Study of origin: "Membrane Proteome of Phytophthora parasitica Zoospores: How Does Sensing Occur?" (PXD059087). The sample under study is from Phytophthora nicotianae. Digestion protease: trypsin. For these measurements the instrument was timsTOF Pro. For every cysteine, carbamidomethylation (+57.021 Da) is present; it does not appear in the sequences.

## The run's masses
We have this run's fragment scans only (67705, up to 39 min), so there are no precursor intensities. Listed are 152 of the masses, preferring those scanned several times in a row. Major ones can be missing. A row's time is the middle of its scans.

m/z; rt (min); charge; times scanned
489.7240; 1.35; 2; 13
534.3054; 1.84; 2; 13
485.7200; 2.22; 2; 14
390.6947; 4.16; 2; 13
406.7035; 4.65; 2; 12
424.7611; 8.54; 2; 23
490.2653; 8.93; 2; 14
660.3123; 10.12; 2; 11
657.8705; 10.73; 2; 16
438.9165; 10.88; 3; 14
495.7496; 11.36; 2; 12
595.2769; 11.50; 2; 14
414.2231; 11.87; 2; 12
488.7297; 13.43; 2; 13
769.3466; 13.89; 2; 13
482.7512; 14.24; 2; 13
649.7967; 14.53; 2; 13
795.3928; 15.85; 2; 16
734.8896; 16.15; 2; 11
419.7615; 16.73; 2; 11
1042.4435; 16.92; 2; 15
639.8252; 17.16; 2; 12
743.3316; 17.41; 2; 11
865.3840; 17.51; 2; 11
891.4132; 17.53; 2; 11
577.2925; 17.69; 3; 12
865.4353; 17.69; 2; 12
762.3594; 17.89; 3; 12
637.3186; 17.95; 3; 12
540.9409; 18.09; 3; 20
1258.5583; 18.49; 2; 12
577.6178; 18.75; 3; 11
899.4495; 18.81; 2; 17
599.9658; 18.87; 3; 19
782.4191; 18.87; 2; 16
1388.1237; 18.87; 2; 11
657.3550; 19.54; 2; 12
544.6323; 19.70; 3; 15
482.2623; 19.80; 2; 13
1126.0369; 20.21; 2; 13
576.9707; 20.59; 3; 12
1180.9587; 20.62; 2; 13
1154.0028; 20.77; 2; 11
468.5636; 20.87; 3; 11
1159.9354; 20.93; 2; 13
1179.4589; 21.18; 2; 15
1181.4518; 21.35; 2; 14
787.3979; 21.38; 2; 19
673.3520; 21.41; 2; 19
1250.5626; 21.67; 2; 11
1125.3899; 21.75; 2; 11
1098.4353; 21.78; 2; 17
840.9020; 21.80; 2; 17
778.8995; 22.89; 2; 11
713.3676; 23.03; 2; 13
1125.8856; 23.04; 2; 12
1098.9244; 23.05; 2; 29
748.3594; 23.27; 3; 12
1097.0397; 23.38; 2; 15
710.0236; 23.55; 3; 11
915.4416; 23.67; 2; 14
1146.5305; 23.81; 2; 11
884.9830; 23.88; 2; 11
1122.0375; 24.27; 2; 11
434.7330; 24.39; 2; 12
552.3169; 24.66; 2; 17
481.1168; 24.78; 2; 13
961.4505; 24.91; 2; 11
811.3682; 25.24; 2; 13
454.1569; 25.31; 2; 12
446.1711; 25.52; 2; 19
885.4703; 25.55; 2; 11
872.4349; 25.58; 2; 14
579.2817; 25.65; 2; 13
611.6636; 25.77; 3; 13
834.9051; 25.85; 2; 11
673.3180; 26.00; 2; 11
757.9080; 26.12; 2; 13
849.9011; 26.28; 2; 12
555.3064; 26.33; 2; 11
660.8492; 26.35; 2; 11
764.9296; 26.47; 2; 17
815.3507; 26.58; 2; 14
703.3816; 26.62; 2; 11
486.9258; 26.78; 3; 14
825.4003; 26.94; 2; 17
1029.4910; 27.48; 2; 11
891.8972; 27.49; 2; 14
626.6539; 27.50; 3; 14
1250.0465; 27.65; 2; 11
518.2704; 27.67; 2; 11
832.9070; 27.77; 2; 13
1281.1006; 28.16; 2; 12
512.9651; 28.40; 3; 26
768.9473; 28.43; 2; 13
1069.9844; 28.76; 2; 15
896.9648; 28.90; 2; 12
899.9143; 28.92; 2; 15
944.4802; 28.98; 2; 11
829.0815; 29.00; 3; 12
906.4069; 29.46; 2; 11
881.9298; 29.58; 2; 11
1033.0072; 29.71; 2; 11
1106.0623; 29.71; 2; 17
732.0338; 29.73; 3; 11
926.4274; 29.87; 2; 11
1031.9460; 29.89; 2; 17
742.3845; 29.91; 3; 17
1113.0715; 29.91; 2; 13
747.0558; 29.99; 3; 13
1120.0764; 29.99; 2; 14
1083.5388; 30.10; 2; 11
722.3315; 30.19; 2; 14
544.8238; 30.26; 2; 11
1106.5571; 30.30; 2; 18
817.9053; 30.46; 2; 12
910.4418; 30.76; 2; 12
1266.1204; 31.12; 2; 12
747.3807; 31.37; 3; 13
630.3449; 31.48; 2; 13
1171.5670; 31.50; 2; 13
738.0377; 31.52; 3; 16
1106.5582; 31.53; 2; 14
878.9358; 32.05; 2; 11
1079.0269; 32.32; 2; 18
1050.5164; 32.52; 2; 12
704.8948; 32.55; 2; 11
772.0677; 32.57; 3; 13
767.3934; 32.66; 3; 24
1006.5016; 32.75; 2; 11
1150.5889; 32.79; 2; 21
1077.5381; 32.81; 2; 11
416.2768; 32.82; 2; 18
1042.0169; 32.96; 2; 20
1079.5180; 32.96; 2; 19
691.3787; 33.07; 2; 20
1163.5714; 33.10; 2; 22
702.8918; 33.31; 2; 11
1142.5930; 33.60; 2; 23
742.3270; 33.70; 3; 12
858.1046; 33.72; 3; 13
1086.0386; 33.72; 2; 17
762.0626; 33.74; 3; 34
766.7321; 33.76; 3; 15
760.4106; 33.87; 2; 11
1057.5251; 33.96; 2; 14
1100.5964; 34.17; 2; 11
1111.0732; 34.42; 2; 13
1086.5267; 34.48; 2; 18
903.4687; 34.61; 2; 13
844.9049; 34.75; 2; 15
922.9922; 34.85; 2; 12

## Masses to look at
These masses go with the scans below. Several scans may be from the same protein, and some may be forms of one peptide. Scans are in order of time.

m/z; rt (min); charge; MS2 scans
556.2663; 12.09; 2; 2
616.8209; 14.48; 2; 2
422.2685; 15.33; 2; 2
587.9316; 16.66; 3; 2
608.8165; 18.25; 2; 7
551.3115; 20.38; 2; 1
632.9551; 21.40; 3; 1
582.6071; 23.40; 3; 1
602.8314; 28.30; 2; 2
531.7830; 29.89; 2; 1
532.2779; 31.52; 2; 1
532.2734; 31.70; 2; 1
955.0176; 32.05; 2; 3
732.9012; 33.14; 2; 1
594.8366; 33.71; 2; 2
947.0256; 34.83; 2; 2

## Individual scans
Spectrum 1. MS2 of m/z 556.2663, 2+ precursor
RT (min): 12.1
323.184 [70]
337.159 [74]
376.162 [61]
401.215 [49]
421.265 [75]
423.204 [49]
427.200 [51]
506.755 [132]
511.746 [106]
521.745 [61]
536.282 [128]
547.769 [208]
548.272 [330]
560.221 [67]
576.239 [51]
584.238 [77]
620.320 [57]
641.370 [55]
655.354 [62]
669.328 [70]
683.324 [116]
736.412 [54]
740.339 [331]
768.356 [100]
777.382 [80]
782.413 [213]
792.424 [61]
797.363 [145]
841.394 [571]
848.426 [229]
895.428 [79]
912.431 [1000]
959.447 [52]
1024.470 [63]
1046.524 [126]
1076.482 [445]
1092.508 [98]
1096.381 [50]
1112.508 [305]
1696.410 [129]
Proposed peptide: AQATGM[Oxidation]DVFR, 0.99
From: pyruvate carboxylase (L917_01287, W2LXQ7)
Peak annotations: 912.431 = y8, 841.394 = y7, 740.339 = y6, 848.426 = y8-CH4SO, 536.282 = y4, 683.324 = y5, 511.746 = y9-H2O^2, 576.239 = b6

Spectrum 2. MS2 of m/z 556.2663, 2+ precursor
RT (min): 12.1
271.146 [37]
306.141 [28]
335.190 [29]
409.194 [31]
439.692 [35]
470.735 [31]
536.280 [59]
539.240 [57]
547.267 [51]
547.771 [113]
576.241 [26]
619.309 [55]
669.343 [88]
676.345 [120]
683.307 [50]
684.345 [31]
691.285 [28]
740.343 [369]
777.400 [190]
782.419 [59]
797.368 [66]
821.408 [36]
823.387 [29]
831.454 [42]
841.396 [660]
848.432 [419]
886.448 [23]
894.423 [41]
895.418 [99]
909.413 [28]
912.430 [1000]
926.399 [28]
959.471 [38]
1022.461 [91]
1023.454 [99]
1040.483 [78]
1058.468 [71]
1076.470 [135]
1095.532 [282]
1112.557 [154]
The same precursor as scan 1 and at about the same time. The peaks in common include scan 1's b6, y4, y6, y7 and y8.
Proposed peptide: AQATGM[Oxidation]DVFR, 0.99
From: pyruvate carboxylase (L917_01287, W2LXQ7)
Peak annotations: 912.430 = y8, 841.396 = y7, 848.432 = y8-CH4SO, 740.343 = y6, 676.345 = y6-CH4SO, 1023.454 = y9-NH3, 1022.461 = y9-H2O, 1040.483 = y9, 536.280 = y4, 547.267 = prec-H2O^2, 683.307 = y5, 894.423 = y8-H2O, 823.387 = y7-H2O, 691.285 = b7, 576.241 = b6

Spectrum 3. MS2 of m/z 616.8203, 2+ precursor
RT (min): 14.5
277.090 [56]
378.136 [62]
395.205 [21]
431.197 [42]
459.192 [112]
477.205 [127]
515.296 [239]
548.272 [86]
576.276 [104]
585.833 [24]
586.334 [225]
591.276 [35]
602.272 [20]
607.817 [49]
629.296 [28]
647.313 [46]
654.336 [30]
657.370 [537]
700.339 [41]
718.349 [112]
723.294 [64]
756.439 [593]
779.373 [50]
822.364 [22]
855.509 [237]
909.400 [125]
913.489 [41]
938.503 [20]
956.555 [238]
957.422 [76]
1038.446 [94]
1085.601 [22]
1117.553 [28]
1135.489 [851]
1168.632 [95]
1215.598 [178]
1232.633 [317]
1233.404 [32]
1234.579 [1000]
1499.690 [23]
Proposed peptide: M[Oxidation]ETVVAAPVSGR, 0.99
From: pyruvate carboxylase (L917_01287, W2LXQ7)
Peak annotations: 756.439 = y8, 657.370 = y7, 1232.633 = prec, 515.296 = y5, 956.555 = y10, 855.509 = y9, 586.334 = y6, 477.205 = b4, 459.192 = b4-H2O, 718.349 = b7, 576.276 = b5, 378.136 = b3, 277.090 = b2, 607.817 = prec-H2O^2, 647.313 = b6, 700.339 = b7-H2O, 629.296 = b6-H2O, 1085.601 = y11

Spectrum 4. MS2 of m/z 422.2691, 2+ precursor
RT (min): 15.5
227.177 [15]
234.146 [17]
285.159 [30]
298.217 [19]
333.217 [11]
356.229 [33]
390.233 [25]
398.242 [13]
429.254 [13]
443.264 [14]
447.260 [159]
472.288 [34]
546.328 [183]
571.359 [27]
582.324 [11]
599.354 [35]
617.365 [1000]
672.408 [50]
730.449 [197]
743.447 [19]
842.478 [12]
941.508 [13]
Proposed peptide: LIAVGGVSK, 0.99
From: pyruvate carboxylase (L917_01287, W2LXQ7)
Peak annotations: 617.365 = y7, 730.449 = y8, 546.328 = y6, 447.260 = y5, 599.354 = y7-H2O, 285.159 = int. AVGG, 390.233 = y4, 298.217 = b3, 234.146 = y2, 227.177 = b2, 429.254 = y5-H2O, 333.217 = y3

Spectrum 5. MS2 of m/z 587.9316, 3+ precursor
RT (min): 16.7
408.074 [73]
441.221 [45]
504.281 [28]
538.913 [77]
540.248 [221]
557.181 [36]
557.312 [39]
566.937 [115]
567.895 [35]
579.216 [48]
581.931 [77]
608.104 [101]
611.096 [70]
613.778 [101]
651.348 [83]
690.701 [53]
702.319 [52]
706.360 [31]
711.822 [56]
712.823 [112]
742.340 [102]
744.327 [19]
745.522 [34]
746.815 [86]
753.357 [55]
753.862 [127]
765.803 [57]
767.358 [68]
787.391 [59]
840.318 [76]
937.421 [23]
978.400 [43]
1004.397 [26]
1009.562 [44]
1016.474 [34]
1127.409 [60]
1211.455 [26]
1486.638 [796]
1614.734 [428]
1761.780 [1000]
Proposed peptide: FKDEYGSM[Oxidation]HFLDTR, 0.75
From: pyruvate carboxylase (L917_01287, W2LXQ7), if the peptide is right
Peak annotations: 1486.638 = b12, 1614.734 = y13, 540.248 = y9^2, 651.348 = y5, 538.913 = y13^3, 581.931 = prec-H2O^3, 504.281 = y4

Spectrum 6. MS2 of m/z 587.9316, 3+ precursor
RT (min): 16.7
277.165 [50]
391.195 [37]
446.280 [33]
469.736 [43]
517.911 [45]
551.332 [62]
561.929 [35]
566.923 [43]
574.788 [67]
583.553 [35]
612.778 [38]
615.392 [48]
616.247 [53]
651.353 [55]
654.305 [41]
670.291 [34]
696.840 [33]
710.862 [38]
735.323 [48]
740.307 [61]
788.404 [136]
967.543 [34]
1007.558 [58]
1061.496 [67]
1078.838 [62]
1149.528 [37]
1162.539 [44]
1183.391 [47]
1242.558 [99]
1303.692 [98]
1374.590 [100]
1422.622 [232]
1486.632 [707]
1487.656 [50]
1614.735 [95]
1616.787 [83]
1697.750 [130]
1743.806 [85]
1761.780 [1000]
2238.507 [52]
Proposed peptide: FKDEYGSM[Oxidation]HFLDTR, 0.90
From: pyruvate carboxylase (L917_01287, W2LXQ7)
Peak annotations: 1761.780 = prec, 1486.632 = b12, 1422.622 = y12-CH4SO, 788.404 = y6, 1242.558 = y10, 1614.735 = y13, 1061.496 = y9-H2O, 651.353 = y5, 612.778 = y10-H2O^2, 391.195 = b3

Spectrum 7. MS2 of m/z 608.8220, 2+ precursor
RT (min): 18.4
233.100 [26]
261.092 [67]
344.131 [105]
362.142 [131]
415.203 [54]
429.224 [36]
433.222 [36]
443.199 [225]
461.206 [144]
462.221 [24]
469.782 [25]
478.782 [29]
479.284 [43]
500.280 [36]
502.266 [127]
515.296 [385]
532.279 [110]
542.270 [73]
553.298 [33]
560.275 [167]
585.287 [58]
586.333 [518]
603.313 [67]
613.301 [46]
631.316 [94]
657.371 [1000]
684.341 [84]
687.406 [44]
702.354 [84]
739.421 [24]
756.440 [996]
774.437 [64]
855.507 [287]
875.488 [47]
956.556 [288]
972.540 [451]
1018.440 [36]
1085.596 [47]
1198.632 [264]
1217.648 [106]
Against scan 3, the neutral mass is about 16.00 Da lighter. Recurring here: scan 3's y5, y6, y7, y8, y9, y10 and y11. Moved by the same mass: that scan's b2 to 261.092, b3 to 362.142, b4 to 461.206, b5 to 560.275, b6 to 631.316.
Proposed peptide: METVVAAPVSGR, 0.99
From: pyruvate carboxylase (L917_01287, W2LXQ7)
Peak annotations: 657.371 = y7, 756.440 = y8, 586.333 = y6, 515.296 = y5, 956.556 = y10, 855.507 = y9, 443.199 = b4-H2O, 560.275 = b5, 461.206 = b4, 362.142 = b3, 532.279 = a5, 344.131 = b3-H2O, 631.316 = b6, 702.354 = b7, 684.341 = b7-H2O, 542.270 = b5-H2O, 261.092 = b2, 1085.596 = y11, 613.301 = b6-H2O, 478.782 = y10^2, 233.100 = a2, 469.782 = y10-H2O^2, 739.421 = y8-NH3

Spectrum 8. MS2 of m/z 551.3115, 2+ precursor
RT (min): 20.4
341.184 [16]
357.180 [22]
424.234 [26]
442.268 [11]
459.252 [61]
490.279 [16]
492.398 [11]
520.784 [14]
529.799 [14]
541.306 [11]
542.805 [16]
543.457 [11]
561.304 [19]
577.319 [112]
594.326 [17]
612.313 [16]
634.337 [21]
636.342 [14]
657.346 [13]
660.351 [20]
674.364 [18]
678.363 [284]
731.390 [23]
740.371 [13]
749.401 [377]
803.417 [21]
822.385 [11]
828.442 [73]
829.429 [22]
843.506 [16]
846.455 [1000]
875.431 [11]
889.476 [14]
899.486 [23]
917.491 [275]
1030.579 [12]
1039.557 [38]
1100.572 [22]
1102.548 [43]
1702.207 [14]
Proposed peptide: AIAPATSIAMR, 0.99
From: pyruvate carboxylase (L917_01287, W2LXQ7)
Peak annotations: 846.455 = y8, 749.401 = y7, 678.363 = y6, 917.491 = y9, 577.319 = y5, 828.442 = y8-H2O, 459.252 = y9^2, 731.390 = y7-H2O, 899.486 = y9-H2O, 829.429 = y8-NH3, 357.180 = int. PATS, 660.351 = y6-H2O, 594.326 = b7-H2O, 341.184 = int. APAT, 490.279 = y4, 1030.579 = y10

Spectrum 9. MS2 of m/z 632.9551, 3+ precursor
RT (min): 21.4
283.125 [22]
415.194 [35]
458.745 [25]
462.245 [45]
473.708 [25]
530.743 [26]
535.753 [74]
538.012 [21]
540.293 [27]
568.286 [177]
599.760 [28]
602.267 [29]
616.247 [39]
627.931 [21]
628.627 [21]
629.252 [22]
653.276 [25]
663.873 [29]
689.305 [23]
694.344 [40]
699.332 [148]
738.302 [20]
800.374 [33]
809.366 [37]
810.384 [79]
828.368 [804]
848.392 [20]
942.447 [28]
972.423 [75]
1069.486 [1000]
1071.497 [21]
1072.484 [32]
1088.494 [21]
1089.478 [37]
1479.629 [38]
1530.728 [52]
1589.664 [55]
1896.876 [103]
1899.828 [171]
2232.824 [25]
Proposed peptide: GRPGAEMEPYDFEAAEK, 0.90
From: pyruvate carboxylase (L917_01287, W2LXQ7)
Peak annotations: 1069.486 = y9, 828.368 = b8, 568.286 = b6, 699.332 = b7, 972.423 = y8, 694.344 = y6, 1479.629 = b13, 809.366 = y7, 800.374 = a8, 602.267 = b11^2, 599.760 = y10^2, 540.293 = a6, 1088.494 = b10

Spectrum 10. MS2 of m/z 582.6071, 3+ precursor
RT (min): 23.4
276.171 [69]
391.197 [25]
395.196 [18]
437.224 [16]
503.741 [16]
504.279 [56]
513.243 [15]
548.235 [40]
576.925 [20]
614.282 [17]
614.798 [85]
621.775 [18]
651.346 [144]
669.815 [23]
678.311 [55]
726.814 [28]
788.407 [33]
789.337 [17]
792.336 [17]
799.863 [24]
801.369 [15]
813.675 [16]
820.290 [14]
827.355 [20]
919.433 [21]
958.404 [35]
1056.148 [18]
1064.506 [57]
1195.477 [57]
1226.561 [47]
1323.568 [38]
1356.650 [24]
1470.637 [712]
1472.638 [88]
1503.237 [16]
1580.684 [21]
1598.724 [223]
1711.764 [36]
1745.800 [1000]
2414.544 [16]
Against scan 6, the neutral mass is about 15.97 Da lighter. Recurring here: that scan's b3, y5 and y6. Shifted by that mass: that scan's b12 to 1470.637, y10 to 1226.561.
Proposed peptide: FKDEYGSMHFLDTR, 0.99
From: pyruvate carboxylase (L917_01287, W2LXQ7)
Peak annotations: 1745.800 = prec, 1470.637 = b12, 1598.724 = y13, 651.346 = y5, 276.171 = b2, 504.279 = y4, 678.311 = b11^2, 1226.561 = y10, 548.235 = b9^2, 958.404 = b8, 788.407 = y6, 726.814 = b12-H2O^2, 391.197 = b3, 799.863 = y13^2, 919.433 = y7, 827.355 = b7, 576.925 = prec-NH3^3, 621.775 = b10^2, 503.741 = y8^2, 513.243 = int. HFLD

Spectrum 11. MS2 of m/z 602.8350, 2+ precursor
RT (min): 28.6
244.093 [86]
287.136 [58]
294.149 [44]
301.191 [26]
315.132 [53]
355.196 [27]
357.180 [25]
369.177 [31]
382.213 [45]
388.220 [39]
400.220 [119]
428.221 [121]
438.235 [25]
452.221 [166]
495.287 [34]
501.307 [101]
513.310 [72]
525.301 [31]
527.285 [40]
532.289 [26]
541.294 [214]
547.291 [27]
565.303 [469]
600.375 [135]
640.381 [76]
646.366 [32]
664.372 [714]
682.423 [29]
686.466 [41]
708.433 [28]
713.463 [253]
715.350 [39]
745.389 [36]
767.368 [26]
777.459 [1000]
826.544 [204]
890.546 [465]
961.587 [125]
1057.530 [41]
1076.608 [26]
Proposed peptide: AGDALLVLSAM[Oxidation]K, 0.99
From: pyruvate carboxylase (L917_01287, W2LXQ7)
Peak annotations: 777.459 = y7, 664.372 = y6, 565.303 = y5, 890.546 = y8, 713.463 = y7-CH4SO, 541.294 = b6, 826.544 = y8-CH4SO, 452.221 = y4, 600.375 = y6-CH4SO, 961.587 = y9, 428.221 = b5, 400.220 = a5, 501.307 = y5-CH4SO, 244.093 = b3, 640.381 = b7, 513.310 = a6, 287.136 = a4, 315.132 = b4, 294.149 = y2, 388.220 = y4-CH4SO, 646.366 = y6-H2O, 547.291 = y5-H2O, 1076.608 = y10, 301.191 = y3-CH4SO, 357.180 = int. GDAL

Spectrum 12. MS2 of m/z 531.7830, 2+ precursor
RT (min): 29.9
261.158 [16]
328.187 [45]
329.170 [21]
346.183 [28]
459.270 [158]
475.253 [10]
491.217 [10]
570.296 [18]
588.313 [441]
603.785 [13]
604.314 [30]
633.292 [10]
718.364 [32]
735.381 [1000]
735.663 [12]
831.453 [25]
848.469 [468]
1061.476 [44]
Proposed peptide: DVIFELNGR, 0.99
From: pyruvate carboxylase (L917_01287, W2LXQ7)
Peak annotations: 735.381 = y6, 848.469 = y7, 588.313 = y5, 459.270 = y4, 328.187 = b3, 718.364 = y6-NH3, 346.183 = y3, 570.296 = y5-H2O, 475.253 = b4

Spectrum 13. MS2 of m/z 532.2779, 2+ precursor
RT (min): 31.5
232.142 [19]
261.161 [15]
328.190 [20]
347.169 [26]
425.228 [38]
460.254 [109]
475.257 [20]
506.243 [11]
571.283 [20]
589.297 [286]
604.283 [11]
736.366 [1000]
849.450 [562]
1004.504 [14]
Compared with scan 12, this peptide measures about 0.99 Da heavier. Recurring here: that scan's b3 and b4. Shifted by that mass: that scan's y3 to 347.169, y4 to 460.254, y5 to 589.297, y6 to 736.366, y7 to 849.450.
Proposed peptide: DVIFELN[Deamidated]GR, 0.99
From: pyruvate carboxylase (L917_01287, W2LXQ7)
Peak annotations: 736.366 = y6, 849.450 = y7, 589.297 = y5, 460.254 = y4, 425.228 = y7^2, 347.169 = y3, 328.190 = b3, 571.283 = y5-H2O, 475.257 = b4, 232.142 = y2, 261.161 = int. IF

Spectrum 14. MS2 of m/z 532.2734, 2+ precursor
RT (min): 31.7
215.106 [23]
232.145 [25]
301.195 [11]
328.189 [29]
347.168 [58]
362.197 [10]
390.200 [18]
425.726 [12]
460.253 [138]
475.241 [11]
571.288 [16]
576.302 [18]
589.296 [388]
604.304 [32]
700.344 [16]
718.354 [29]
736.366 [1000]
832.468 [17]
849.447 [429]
The same precursor as scan 13 and at about the same time. Recurring here: that scan's b3, y2, y3, y4, y5, y6 and y7.
Proposed peptide: DVIFELN[Deamidated]GR, 0.98
From: pyruvate carboxylase (L917_01287, W2LXQ7)
Peak annotations: 736.366 = y6, 849.447 = y7, 589.296 = y5, 460.253 = y4, 347.168 = y3, 604.304 = b5, 328.189 = b3, 718.354 = y6-H2O, 232.145 = y2, 215.106 = b2, 576.302 = a5, 571.288 = y5-H2O

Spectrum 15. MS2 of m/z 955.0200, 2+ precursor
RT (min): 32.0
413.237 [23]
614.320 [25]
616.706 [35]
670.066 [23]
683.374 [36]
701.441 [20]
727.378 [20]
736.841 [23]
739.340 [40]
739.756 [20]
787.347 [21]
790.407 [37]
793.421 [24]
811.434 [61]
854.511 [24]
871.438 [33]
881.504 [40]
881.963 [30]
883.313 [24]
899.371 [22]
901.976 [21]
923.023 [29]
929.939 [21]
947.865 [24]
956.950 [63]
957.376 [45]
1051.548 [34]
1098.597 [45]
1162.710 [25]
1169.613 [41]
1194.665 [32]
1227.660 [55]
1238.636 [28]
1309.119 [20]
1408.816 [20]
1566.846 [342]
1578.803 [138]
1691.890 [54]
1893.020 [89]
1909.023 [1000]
Proposed peptide: ATGLPGSVGAPM[Oxidation]PGVVLDVR, 0.90
From: pyruvate carboxylase (L917_01287, W2LXQ7)
Peak annotations: 1909.023 = prec, 1566.846 = y16, 811.434 = b10, 1098.597 = y10, 683.374 = b8, 923.023 = prec-CH4SO^2, 793.421 = b10-H2O, 854.511 = y8

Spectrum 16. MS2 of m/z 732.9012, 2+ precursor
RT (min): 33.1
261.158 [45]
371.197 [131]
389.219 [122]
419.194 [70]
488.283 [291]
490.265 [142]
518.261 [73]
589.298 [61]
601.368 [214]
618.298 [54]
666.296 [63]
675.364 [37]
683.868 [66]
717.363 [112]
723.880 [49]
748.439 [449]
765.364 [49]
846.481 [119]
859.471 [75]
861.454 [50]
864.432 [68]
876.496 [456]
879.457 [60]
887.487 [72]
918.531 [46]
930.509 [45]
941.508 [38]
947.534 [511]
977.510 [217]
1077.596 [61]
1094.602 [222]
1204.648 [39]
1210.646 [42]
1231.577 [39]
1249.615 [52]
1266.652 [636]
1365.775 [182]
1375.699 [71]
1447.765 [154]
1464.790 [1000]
Proposed peptide: VVGDFAQFIVQNK, 0.99
From: pyruvate carboxylase (L917_01287, W2LXQ7)
Peak annotations: 1464.790 = prec, 1266.652 = y11, 947.534 = y8, 876.496 = y7, 748.439 = y6, 488.283 = y4, 1094.602 = y9, 977.510 = b9, 601.368 = y5, 490.265 = a5, 371.197 = b4, 389.219 = y3, 717.363 = b7, 859.471 = y7-NH3, 518.261 = b5, 419.194 = int. VGDF, 864.432 = b8, 589.298 = b6, 1249.615 = y11-NH3, 723.880 = prec-H2O^2, 930.509 = y8-NH3, 261.158 = y2, 1204.648 = b11

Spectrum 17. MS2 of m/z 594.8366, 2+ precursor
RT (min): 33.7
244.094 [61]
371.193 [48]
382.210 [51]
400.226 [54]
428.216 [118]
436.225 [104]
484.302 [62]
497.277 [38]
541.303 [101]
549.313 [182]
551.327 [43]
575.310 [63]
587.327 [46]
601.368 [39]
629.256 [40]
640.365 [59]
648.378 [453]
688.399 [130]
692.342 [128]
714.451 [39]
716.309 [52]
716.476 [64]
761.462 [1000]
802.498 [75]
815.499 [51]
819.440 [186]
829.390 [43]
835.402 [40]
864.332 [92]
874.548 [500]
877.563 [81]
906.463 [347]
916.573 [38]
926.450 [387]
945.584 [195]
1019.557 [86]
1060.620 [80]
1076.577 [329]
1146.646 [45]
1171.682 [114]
Relative to scan 11, this peptide measures about 16.00 Da lighter. Recurring here: that scan's b3, b5 and b6. Moved by the same mass: that scan's y4 to 436.225, y5 to 549.313, y6 to 648.378, y7 to 761.462, y8 to 874.548.
Proposed peptide: AGDALLVLSAMK, 0.99
From: pyruvate carboxylase (L917_01287, W2LXQ7)
Peak annotations: 761.462 = y7, 874.548 = y8, 648.378 = y6, 945.584 = y9, 549.313 = y5, 428.216 = b5, 436.225 = y4, 541.303 = b6, 1060.620 = y10, 244.094 = b3, 640.365 = b7

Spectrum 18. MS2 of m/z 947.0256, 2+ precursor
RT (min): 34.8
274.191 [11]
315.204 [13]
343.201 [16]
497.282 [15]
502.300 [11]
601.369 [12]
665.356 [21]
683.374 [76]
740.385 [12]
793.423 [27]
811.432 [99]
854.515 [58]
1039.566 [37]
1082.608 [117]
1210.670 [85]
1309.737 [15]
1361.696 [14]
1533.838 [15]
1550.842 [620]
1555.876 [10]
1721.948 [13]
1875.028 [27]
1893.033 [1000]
Relative to scan 15, this peptide measures about 15.99 Da lighter. Shared peaks include that scan's b8, b10 and y8. Shifted by that mass: that scan's y10 to 1082.608, y16 to 1550.842.
Proposed peptide: ATGLPGSVGAPMPGVVLDVR, 0.90
From: pyruvate carboxylase (L917_01287, W2LXQ7)
Peak annotations: 1893.033 = prec, 1550.842 = y16, 1082.608 = y10, 811.432 = b10, 1210.670 = y12, 683.374 = b8, 854.515 = y8, 793.423 = b10-H2O, 665.356 = b8-H2O, 343.201 = b4, 1309.737 = y13, 315.204 = a4, 601.369 = y5, 502.300 = y4, 274.191 = y2

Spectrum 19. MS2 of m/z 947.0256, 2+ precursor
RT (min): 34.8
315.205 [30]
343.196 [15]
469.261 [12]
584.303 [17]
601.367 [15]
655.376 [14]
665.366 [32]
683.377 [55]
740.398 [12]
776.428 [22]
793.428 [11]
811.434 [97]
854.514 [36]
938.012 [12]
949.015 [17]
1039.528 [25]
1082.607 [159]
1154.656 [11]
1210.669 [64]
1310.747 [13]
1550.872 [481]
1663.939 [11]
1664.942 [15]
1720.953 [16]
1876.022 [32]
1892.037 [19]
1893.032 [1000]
Same precursor as scan 18 and at about the same time. Shared peaks include scan 18's b4, b8, b10, y5, y8, y10 and y12.
Proposed peptide: ATGLPGSVGAPMPGVVLDVR, 0.90
From: pyruvate carboxylase (L917_01287, W2LXQ7)
Peak annotations: 1893.032 = prec, 1082.607 = y10, 811.434 = b10, 1210.669 = y12, 683.377 = b8, 854.514 = y8, 665.366 = b8-H2O, 315.205 = a4, 1039.528 = b12, 584.303 = b7, 1720.953 = y18, 601.367 = y5, 1664.942 = y17+i, 343.196 = b4, 655.376 = y13^2, 740.398 = b9, 938.012 = prec-H2O^2, 793.428 = b10-H2O, 1663.939 = y17

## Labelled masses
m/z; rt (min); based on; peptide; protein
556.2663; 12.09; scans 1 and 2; AQATGM[Oxidation]DVFR; pyruvate carboxylase (W2LXQ7)
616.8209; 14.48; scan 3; M[Oxidation]ETVVAAPVSGR; pyruvate carboxylase (W2LXQ7)
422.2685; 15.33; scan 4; LIAVGGVSK; pyruvate carboxylase (W2LXQ7)
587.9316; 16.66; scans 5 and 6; FKDEYGSM[Oxidation]HFLDTR; pyruvate carboxylase (W2LXQ7)
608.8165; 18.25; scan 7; METVVAAPVSGR; pyruvate carboxylase (W2LXQ7)
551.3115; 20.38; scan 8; AIAPATSIAMR; pyruvate carboxylase (W2LXQ7)
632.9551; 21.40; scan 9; GRPGAEMEPYDFEAAEK; pyruvate carboxylase (W2LXQ7)
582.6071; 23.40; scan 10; FKDEYGSMHFLDTR; pyruvate carboxylase (W2LXQ7)
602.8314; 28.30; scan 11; AGDALLVLSAM[Oxidation]K; pyruvate carboxylase (W2LXQ7)
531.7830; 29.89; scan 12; DVIFELNGR; pyruvate carboxylase (W2LXQ7)
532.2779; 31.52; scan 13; DVIFELN[Deamidated]GR; pyruvate carboxylase (W2LXQ7)
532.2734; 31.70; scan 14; DVIFELN[Deamidated]GR; pyruvate carboxylase (W2LXQ7)
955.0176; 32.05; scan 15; ATGLPGSVGAPM[Oxidation]PGVVLDVR; pyruvate carboxylase (W2LXQ7)
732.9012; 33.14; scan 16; VVGDFAQFIVQNK; pyruvate carboxylase (W2LXQ7)
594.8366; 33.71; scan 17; AGDALLVLSAMK; pyruvate carboxylase (W2LXQ7)
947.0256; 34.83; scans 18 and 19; ATGLPGSVGAPMPGVVLDVR; pyruvate carboxylase (W2LXQ7)

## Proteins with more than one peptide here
- Scans 1, 2, 3, 4, 6, 7, 8, 9, 10, 11, 12, 13, 14, 15, 16, 17, 18 and 19: 10 peptides of pyruvate carboxylase (L917_01287, W2LXQ7). These scans cover residues 627-637, 704-713, 949-961, 1018-1034, 1066-1079, 1105-1113, 1119-1127, 1148-1167 and 1176-1199 of its 1228 residues. Scan 5 may belong here too.